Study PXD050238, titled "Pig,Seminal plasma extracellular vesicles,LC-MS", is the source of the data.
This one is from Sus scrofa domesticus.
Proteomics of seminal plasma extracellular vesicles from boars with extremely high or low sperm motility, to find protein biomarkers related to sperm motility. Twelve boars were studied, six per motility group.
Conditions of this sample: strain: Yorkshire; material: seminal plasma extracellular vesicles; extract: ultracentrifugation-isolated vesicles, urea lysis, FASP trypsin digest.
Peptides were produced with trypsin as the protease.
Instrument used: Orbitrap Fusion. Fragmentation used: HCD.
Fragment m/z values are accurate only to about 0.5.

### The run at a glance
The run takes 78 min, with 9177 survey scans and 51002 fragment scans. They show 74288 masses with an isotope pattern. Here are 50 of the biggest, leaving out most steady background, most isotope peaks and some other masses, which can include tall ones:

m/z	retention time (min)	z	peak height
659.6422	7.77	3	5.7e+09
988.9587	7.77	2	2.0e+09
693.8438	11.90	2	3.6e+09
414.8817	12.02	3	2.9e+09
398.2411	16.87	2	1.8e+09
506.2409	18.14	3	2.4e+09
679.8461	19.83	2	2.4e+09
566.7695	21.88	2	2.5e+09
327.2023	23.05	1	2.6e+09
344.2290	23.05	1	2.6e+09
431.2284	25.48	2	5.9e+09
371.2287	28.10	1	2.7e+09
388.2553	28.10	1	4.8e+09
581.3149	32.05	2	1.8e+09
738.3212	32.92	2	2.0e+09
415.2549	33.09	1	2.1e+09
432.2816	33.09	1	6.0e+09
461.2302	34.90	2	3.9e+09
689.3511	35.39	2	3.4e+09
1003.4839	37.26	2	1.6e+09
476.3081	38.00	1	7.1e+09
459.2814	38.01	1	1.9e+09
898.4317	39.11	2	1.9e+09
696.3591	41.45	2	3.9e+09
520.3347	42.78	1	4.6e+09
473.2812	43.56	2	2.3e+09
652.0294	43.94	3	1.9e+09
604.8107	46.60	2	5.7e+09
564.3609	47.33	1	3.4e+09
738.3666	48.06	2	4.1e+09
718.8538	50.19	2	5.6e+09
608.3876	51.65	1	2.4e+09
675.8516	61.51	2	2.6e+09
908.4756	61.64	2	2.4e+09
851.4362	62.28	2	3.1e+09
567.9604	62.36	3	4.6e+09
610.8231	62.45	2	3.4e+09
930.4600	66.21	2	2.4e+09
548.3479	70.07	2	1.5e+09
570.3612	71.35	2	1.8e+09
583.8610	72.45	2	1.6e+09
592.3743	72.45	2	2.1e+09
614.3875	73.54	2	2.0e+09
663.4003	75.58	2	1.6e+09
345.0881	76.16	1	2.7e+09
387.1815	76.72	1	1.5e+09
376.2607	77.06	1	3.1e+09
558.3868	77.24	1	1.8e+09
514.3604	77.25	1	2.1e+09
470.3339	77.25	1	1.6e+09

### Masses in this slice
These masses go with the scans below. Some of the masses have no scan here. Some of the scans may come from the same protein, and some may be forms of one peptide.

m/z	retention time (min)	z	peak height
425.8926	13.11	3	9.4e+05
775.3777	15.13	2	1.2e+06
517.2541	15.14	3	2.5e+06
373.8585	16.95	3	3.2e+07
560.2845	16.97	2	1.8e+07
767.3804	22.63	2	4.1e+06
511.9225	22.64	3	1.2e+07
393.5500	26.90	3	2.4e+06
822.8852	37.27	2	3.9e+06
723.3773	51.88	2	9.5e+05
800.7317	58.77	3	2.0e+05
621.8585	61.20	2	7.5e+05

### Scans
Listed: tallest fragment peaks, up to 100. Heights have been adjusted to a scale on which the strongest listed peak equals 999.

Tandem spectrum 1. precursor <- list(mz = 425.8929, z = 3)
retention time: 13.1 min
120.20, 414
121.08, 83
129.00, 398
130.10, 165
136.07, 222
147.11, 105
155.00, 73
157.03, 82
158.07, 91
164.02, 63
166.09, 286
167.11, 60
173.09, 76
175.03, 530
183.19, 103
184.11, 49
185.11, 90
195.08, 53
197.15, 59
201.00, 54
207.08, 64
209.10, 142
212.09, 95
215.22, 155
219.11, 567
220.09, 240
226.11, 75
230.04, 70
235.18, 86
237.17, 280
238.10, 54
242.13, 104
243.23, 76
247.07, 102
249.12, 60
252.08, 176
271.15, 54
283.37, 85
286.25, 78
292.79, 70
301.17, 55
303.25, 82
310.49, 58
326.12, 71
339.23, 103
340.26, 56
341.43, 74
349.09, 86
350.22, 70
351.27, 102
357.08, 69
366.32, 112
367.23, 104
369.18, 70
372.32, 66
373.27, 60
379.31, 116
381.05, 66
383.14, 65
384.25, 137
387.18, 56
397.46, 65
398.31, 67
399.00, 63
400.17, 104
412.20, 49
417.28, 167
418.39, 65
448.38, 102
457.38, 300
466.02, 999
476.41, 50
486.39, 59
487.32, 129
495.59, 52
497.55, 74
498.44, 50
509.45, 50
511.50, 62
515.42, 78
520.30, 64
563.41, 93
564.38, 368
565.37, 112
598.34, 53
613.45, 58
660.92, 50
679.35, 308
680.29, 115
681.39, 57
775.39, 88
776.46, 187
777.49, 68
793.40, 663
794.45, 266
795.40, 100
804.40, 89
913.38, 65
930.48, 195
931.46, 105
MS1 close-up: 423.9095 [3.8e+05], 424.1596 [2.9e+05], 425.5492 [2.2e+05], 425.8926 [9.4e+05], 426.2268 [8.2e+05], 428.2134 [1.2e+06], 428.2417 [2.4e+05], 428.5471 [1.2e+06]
Peak labels: [(175.03, "y1"), (303.25, "y2"), (417.28, "y3"), (209.10, "y3++"), (564.38, "y4"), (679.35, "y5"), (793.40, "y6"), (930.48, "y7"), (466.02, "y7++"), (515.42, "y8++"), (247.07, "b2"), (242.13, "b4++"), (487.32, "b8++"), (158.07, "y1-NH3"), (286.25, "y2-NH3"), (775.39, "y6-H2O"), (219.11, "a2"), (120.20, "immonium F"), (418.39, "y3 iso1"), (565.37, "y4 iso1"), (680.29, "y5 iso1"), (794.45, "y6 iso1"), (931.46, "y7 iso1")]
Proposed sequence: VFVHNDFNKR 99%
Protein: tryptase (LOC100515176, A0A8D1JED9)

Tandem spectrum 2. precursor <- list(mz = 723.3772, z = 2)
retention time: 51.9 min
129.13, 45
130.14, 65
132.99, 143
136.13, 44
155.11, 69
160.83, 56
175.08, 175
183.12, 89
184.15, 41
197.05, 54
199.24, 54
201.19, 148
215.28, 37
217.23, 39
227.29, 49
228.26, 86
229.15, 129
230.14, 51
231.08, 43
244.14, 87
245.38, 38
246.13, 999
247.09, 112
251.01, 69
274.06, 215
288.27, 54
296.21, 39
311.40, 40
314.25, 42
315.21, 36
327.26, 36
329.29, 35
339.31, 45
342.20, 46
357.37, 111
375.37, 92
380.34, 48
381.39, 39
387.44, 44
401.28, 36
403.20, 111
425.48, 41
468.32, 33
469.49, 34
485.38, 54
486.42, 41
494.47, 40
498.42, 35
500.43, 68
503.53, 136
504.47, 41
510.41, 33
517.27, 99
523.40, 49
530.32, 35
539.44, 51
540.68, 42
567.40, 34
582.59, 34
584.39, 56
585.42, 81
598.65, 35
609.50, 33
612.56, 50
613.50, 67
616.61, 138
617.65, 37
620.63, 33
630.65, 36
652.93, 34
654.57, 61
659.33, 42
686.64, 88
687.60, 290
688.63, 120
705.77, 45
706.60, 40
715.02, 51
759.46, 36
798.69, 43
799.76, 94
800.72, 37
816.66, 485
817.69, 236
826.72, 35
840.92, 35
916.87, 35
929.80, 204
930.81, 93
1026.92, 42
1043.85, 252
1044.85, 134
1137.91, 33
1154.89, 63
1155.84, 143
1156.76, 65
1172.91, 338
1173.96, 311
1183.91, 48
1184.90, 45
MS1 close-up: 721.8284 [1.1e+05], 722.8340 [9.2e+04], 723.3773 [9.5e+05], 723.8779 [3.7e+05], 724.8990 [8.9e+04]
Peak labels: [(175.08, "y1"), (288.27, "y2"), (503.53, "y4"), (616.61, "y5"), (687.60, "y6"), (816.66, "y7"), (929.80, "y8"), (1043.85, "y9"), (1172.91, "y10"), (274.06, "b2"), (403.20, "b3"), (517.27, "b4"), (759.46, "b6"), (357.37, "y3-H2O"), (798.69, "y7-H2O"), (799.76, "y7-NH3"), (1154.89, "y10-H2O"), (1155.84, "y10-NH3"), (500.43, "b4-NH3"), (612.56, "b5-H2O"), (613.50, "b5-NH3"), (246.13, "a2"), (375.37, "y3 or a3"), (504.47, "y4 iso1"), (617.65, "y5 iso1"), (688.63, "y6 iso1"), (800.72, "y7-NH3 iso1"), (817.69, "y7 iso1"), (930.81, "y8 iso1"), (1044.85, "y9 iso1"), (1156.76, "y10-NH3 iso1"), (1173.96, "y10 iso1")]
Proposed sequence: C[Carbamidomethyl]IENLEALQSLR 99%
Protein: Protein phosphatase 1 regulatory subunit 7 (A0A8D1WKB8)

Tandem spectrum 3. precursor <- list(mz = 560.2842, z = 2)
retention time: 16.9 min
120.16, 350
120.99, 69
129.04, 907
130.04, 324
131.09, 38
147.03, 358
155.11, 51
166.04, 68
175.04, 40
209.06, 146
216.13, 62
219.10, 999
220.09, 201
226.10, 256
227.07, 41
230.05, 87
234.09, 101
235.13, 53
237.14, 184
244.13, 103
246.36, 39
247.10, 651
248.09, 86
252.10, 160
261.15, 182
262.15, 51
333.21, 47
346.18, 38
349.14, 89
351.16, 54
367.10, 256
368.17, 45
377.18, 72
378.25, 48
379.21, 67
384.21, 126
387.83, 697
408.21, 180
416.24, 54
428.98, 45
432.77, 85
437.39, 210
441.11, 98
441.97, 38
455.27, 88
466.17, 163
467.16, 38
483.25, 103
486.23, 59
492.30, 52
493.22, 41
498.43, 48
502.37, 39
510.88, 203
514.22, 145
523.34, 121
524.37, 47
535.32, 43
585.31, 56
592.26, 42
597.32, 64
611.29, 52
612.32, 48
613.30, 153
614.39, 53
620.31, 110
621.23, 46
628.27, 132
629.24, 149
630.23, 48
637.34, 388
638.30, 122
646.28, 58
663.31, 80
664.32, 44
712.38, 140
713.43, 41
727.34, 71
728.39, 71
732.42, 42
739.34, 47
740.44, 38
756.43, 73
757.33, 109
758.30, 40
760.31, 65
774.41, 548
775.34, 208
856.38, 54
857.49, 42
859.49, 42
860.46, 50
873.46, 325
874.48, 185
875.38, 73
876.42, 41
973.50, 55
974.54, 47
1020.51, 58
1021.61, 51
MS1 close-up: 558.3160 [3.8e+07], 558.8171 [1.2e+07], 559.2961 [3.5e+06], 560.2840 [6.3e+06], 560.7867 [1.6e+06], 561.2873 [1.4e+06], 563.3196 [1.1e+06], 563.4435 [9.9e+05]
Against scan 1, this peptide measures about 156.10 Da lighter. The peaks in common include that scan's b2. Moved by the same mass: scan 1's y2 to 147.03 (y1 here), y3 to 261.15 (y2 here), y4 to 408.21 (y3 here), y5 to 523.34 (y4 here), y6 to 637.34 (y5 here).
Peak labels: [(147.03, "y1"), (261.15, "y2"), (408.21, "y3"), (523.34, "y4"), (637.34, "y5"), (774.41, "y6"), (387.83, "y6++"), (873.46, "y7"), (437.39, "y7++"), (1020.51, "y8"), (510.88, "y8++"), (247.10, "b2"), (346.18, "b3"), (483.25, "b4"), (597.32, "b5"), (712.38, "b6"), (859.49, "b7"), (973.50, "b8"), (129.04, "y1-H2O"), (244.13, "y2-NH3"), (620.31, "y5-NH3"), (756.43, "y6-H2O"), (757.33, "y6-NH3"), (856.38, "y7-NH3"), (219.10, "a2"), (455.27, "a4"), (120.16, "immonium F"), (524.37, "y4 iso1"), (621.23, "y5-NH3 iso1"), (638.30, "y5 iso1"), (713.43, "b6 iso1"), (758.30, "y6-NH3 iso1"), (775.34, "y6 iso1"), (874.48, "y7 iso1")]
Proposed sequence: VFVHNDFNK 99%
Protein: tryptase (LOC100515176, A0A8D1JED9)

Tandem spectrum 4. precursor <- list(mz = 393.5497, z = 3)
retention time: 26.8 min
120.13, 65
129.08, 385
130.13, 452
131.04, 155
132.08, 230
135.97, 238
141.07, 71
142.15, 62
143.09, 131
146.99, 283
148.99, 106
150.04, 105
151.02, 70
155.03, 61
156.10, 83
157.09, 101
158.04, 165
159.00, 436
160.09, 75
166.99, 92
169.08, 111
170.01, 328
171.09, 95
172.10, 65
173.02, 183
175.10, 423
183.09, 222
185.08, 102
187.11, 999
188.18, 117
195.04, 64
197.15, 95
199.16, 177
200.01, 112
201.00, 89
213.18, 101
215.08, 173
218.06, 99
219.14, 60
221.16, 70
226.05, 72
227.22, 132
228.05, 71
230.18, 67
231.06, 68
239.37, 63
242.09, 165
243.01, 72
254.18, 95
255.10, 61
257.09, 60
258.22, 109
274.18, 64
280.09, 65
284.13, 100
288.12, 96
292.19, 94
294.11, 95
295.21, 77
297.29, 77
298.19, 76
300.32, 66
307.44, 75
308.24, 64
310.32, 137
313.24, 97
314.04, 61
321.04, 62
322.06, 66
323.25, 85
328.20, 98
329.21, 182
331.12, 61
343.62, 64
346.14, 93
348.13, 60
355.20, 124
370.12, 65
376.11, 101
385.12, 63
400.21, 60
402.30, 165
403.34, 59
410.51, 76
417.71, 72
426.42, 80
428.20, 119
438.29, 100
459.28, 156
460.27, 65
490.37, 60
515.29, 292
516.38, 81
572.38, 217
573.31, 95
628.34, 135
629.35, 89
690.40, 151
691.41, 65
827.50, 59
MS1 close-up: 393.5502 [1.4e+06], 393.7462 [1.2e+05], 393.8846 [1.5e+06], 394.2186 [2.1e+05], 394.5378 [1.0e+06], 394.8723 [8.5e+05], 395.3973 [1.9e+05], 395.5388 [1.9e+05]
Peak labels: none made
Proposed sequence: no confident match

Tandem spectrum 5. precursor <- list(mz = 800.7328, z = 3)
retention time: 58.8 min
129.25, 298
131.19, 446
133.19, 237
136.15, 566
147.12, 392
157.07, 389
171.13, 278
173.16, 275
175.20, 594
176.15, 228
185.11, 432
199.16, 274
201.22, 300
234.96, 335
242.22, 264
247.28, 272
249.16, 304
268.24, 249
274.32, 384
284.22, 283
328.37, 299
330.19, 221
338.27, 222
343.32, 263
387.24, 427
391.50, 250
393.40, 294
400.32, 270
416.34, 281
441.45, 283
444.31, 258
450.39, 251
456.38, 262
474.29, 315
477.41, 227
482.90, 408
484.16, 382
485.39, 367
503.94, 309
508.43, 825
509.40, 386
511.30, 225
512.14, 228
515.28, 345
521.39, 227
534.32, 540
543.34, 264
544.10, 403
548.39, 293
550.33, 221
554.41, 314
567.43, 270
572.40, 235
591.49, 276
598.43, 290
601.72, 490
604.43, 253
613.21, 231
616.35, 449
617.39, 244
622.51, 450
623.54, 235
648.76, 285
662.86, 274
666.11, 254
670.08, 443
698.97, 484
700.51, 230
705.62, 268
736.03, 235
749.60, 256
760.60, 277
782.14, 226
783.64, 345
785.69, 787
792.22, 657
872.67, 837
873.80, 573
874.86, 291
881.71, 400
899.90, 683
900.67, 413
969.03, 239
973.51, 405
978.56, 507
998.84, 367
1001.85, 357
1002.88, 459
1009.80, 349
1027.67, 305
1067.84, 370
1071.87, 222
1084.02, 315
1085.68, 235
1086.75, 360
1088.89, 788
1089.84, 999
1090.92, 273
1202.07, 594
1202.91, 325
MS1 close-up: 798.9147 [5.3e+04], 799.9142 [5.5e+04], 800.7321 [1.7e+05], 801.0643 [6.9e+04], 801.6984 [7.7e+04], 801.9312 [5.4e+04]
Peak labels: none made
Proposed sequence: no confident match

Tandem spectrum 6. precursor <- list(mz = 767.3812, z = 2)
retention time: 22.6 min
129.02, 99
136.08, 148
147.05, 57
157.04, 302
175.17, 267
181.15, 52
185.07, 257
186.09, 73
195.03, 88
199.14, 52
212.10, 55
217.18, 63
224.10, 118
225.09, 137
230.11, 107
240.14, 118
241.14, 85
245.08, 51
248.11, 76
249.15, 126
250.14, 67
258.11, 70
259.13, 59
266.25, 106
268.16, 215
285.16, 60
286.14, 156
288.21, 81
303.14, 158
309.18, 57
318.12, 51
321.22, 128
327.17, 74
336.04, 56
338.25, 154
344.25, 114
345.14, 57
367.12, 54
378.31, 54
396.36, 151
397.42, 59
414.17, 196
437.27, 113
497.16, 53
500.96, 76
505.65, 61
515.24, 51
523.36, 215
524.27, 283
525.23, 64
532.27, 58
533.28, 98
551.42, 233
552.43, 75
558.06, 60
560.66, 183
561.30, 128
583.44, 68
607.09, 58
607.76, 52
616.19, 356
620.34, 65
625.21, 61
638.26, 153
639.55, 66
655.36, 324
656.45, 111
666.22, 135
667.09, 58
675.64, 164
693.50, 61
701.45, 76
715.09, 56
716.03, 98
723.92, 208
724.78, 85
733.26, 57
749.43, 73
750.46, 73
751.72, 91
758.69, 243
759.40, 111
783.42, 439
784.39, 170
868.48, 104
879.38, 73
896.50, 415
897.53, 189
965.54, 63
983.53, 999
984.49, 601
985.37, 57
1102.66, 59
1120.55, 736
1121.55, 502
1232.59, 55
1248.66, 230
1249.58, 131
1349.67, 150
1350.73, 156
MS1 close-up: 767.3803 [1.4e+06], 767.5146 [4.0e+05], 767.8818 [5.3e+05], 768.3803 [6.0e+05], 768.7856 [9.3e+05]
Peak labels: [(175.17, "y1"), (338.25, "y2"), (437.27, "y3"), (524.27, "y4"), (655.36, "y5"), (783.42, "y6"), (896.50, "y7"), (983.53, "y8"), (1120.55, "y9"), (1248.66, "y10"), (1349.67, "y11"), (675.64, "y11++"), (723.92, "y12++"), (185.07, "b2"), (286.14, "b3"), (414.17, "b4"), (551.42, "b5"), (638.26, "b6"), (321.22, "y2-NH3"), (965.54, "y8-H2O"), (1102.66, "y9-H2O"), (268.16, "b3-H2O"), (396.36, "b4-H2O"), (533.28, "b5-H2O"), (620.34, "b6-H2O"), (157.04, "a2"), (258.11, "a3"), (523.36, "a5"), (758.69, "parent-H2O++"), (136.08, "immonium Y"), (525.23, "y4 iso1"), (552.43, "b5 iso1"), (656.45, "y5 iso1"), (784.39, "y6 iso1"), (897.53, "y7 iso1"), (984.49, "y8 iso1"), (1121.55, "y9 iso1"), (1249.58, "y10 iso1"), (1350.73, "y11 iso1")]
Proposed sequence: SPTQHSLQMSVYR 99%
Protein: tryptase (LOC100515176, A0A8D1JED9)

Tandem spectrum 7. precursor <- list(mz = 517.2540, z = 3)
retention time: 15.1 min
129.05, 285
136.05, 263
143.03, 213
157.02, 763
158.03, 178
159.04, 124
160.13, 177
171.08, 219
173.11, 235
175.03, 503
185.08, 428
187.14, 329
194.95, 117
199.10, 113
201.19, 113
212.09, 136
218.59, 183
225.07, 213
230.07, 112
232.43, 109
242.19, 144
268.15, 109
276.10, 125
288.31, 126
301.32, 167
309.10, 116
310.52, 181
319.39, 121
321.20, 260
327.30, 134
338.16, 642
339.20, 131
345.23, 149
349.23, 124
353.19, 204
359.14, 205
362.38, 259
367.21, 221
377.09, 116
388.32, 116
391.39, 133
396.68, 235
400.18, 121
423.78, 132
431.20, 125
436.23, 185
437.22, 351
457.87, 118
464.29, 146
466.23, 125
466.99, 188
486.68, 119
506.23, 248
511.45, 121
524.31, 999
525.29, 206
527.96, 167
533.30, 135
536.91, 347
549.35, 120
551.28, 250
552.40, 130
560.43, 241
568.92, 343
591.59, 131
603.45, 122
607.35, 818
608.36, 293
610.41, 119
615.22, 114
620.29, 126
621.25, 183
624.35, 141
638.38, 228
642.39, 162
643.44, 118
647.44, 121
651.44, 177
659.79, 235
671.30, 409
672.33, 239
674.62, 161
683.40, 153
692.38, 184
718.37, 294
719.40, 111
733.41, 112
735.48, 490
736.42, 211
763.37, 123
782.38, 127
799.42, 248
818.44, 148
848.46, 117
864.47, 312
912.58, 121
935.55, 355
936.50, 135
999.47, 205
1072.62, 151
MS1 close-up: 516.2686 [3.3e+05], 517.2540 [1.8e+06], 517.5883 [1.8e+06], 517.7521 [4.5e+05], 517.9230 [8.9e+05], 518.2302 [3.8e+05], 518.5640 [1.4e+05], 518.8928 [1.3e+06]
Against scan 6, this peptide measures about 15.99 Da heavier. The peaks in common include scan 6's b2, b5, y1, y2, y3 and y4. Shifted by that mass, divided by the ion's charge: scan 6's y5 to 671.30, y6 to 799.42, y8 to 999.47, y11++ to 683.40.
Peak labels: [(175.03, "y1"), (338.16, "y2"), (437.22, "y3"), (524.31, "y4"), (671.30, "y5"), (799.42, "y6"), (400.18, "y6++"), (999.47, "y8"), (568.92, "y9++"), (683.40, "y11++"), (185.08, "b2"), (551.28, "b5"), (276.10, "b5++"), (506.23, "y4-H2O"), (268.15, "b3-H2O"), (620.29, "b6-H2O"), (157.02, "a2 or y1-H2O"), (136.05, "immonium Y"), (525.29, "y4 iso1")]
Proposed sequence: SPTQHSLQM[Oxidation]SVYR 99%
Protein: tryptase (LOC100515176, A0A8D1JED9)

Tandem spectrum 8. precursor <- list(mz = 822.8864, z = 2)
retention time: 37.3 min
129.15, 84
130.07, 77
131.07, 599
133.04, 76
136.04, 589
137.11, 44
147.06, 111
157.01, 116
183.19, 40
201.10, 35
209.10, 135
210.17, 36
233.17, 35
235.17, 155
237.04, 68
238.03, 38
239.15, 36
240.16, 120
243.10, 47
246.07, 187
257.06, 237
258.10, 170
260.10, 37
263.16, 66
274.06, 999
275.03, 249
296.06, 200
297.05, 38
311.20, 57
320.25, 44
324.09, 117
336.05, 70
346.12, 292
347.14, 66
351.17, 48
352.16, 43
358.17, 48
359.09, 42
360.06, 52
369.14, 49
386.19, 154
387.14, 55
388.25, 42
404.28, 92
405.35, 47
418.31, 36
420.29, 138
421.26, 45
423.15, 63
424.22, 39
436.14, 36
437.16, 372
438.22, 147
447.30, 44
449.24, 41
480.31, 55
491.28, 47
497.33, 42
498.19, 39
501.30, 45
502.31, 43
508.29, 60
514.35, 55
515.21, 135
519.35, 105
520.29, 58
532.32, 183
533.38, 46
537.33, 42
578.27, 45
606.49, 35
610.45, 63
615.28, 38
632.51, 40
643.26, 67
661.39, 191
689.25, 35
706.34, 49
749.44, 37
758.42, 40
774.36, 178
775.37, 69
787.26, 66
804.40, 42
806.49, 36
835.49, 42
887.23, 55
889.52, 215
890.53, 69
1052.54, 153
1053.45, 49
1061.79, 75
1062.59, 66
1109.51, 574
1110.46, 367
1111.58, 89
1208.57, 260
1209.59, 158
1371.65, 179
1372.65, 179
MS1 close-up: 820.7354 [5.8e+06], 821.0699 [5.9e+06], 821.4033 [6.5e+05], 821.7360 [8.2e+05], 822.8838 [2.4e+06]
Peak labels: [(147.06, "y1"), (404.28, "y3"), (532.32, "y4"), (661.39, "y5"), (774.36, "y6"), (889.52, "y7"), (1052.54, "y8"), (1109.51, "y9"), (1208.57, "y10"), (1371.65, "y11"), (274.06, "b2"), (437.16, "b3"), (386.19, "y3-H2O"), (514.35, "y4-H2O"), (515.21, "y4-NH3"), (643.26, "y5-H2O"), (246.07, "a2"), (508.29, "a4"), (257.06, "b2-NH3 or y2-H2O"), (136.04, "immonium Y"), (438.22, "b3 iso1"), (533.38, "y4 iso1"), (775.37, "y6 iso1"), (890.53, "y7 iso1"), (1053.45, "y8 iso1"), (1110.46, "y9 iso1"), (1209.59, "y10 iso1"), (1372.65, "y11 iso1")]
Proposed sequence: LC[Carbamidomethyl]YVGYN[Deamidated]IEQEQK 98%
Protein: Actin-related protein 2 (B5APU3)

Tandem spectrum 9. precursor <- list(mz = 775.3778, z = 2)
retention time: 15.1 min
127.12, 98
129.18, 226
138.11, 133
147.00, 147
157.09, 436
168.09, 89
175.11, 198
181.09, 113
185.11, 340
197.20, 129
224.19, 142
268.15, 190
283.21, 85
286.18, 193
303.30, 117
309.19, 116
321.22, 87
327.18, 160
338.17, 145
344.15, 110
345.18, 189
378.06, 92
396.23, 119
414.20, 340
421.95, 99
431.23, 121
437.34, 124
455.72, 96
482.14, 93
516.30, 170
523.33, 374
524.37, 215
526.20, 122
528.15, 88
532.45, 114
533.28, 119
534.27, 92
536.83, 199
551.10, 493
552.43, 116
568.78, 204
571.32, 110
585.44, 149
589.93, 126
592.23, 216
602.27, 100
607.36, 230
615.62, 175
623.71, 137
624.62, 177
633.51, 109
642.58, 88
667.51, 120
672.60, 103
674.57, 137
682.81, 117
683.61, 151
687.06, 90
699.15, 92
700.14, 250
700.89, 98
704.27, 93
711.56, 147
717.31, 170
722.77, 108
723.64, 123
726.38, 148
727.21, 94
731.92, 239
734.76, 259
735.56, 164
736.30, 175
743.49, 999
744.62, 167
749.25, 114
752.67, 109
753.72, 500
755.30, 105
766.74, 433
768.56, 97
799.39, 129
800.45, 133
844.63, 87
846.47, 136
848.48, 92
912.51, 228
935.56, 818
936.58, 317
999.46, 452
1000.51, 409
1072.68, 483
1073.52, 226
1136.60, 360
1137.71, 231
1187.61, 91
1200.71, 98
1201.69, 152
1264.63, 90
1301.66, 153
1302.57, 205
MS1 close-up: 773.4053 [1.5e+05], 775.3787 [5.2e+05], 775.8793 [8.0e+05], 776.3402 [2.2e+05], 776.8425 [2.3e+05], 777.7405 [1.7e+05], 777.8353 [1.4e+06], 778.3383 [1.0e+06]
The same neutral mass as scan 7, at another charge and at about the same time. Recurring here: scan 7's b2, b5, y1, y2, y3, y6, y8 and y9++.
Peak labels: [(175.11, "y1"), (338.17, "y2"), (437.34, "y3"), (799.39, "y6"), (912.51, "y7"), (999.46, "y8"), (1136.60, "y9"), (568.78, "y9++"), (1264.63, "y10"), (731.92, "y12++"), (185.11, "b2"), (286.18, "b3"), (414.20, "b4"), (551.10, "b5"), (268.15, "b3-H2O"), (396.23, "b4-H2O"), (533.28, "b5-H2O"), (157.09, "a2"), (766.74, "parent-H2O++"), (1137.71, "y9 iso1")]
Proposed sequence: SPTQHSLQM[Oxidation]SVYR 99%
Protein: tryptase (LOC100515176, A0A8D1JED9)

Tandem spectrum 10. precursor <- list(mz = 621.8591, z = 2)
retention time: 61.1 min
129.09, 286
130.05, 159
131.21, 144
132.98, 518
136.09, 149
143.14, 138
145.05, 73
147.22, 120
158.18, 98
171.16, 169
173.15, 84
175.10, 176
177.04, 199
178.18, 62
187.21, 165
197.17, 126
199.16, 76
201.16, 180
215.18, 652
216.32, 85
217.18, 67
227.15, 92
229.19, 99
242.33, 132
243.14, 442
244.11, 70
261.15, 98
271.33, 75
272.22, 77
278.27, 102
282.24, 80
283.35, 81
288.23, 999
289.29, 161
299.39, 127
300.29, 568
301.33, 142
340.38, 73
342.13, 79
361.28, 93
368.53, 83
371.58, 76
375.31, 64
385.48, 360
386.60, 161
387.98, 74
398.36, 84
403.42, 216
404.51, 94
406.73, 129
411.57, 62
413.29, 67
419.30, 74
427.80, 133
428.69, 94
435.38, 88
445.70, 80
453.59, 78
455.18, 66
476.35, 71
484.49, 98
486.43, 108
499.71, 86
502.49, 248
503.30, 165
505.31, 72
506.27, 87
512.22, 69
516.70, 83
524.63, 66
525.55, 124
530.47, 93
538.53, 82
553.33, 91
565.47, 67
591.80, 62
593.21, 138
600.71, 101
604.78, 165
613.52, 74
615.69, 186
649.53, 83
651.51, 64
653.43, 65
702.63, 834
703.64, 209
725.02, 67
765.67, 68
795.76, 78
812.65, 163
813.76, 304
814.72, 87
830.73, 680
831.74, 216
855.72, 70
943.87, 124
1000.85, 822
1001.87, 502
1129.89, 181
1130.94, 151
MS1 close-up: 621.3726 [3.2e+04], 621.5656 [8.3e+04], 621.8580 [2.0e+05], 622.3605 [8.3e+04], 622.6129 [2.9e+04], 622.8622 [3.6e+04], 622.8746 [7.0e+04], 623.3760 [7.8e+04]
Peak labels: [(175.10, "y1"), (288.23, "y2"), (403.42, "y3"), (502.49, "y4"), (615.69, "y5"), (702.63, "y6"), (830.73, "y7"), (943.87, "y8"), (1000.85, "y9"), (1129.89, "y10"), (565.47, "y10++"), (243.14, "b2"), (300.29, "b3"), (413.29, "b4"), (158.18, "y1-NH3"), (271.33, "y2-NH3"), (484.49, "y4-H2O"), (282.24, "b3-H2O"), (524.63, "b5-NH3"), (215.18, "a2"), (272.22, "a3"), (385.48, "y3-H2O or a4"), (812.65, "y7-H2O or a8"), (703.64, "y6 iso1"), (831.74, "y7 iso1"), (1001.87, "y9 iso1"), (1130.94, "y10 iso1")]
Proposed sequence: IEGLQSLVN[Deamidated]LR 95%
Protein: Protein phosphatase 1 regulatory subunit 7 (A0A8D1WKB8)

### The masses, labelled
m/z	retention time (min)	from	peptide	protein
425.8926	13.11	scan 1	VFVHNDFNKR	tryptase (A0A8D1JED9)
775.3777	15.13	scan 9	SPTQHSLQM[Oxidation]SVYR	tryptase (A0A8D1JED9)
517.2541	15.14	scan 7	SPTQHSLQM[Oxidation]SVYR	tryptase (A0A8D1JED9)
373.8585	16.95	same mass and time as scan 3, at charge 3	VFVHNDFNK	tryptase (A0A8D1JED9)
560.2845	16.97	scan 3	VFVHNDFNK	tryptase (A0A8D1JED9)
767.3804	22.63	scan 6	SPTQHSLQMSVYR	tryptase (A0A8D1JED9)
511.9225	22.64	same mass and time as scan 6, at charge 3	SPTQHSLQMSVYR	tryptase (A0A8D1JED9)
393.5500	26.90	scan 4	unassigned	-
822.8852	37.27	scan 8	LC[Carbamidomethyl]YVGYN[Deamidated]IEQEQK	Actin-related protein 2 (B5APU3)
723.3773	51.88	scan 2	C[Carbamidomethyl]IENLEALQSLR	Protein phosphatase 1 regulatory subunit 7 (A0A8D1WKB8)
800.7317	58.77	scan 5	unassigned	-
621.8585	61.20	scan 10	IEGLQSLVN[Deamidated]LR	Protein phosphatase 1 regulatory subunit 7 (A0A8D1WKB8)

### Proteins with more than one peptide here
- Scans 1, 3, 6, 7 and 9: 3 peptides of tryptase (LOC100515176, A0A8D1JED9). These scans cover residues 222-244 of its 458 residues.
- Scans 2 and 10: 2 peptides of Protein phosphatase 1 regulatory subunit 7 (A0A8D1WKB8). These scans cover residues 110-121 and 243-253 of its 358 residues.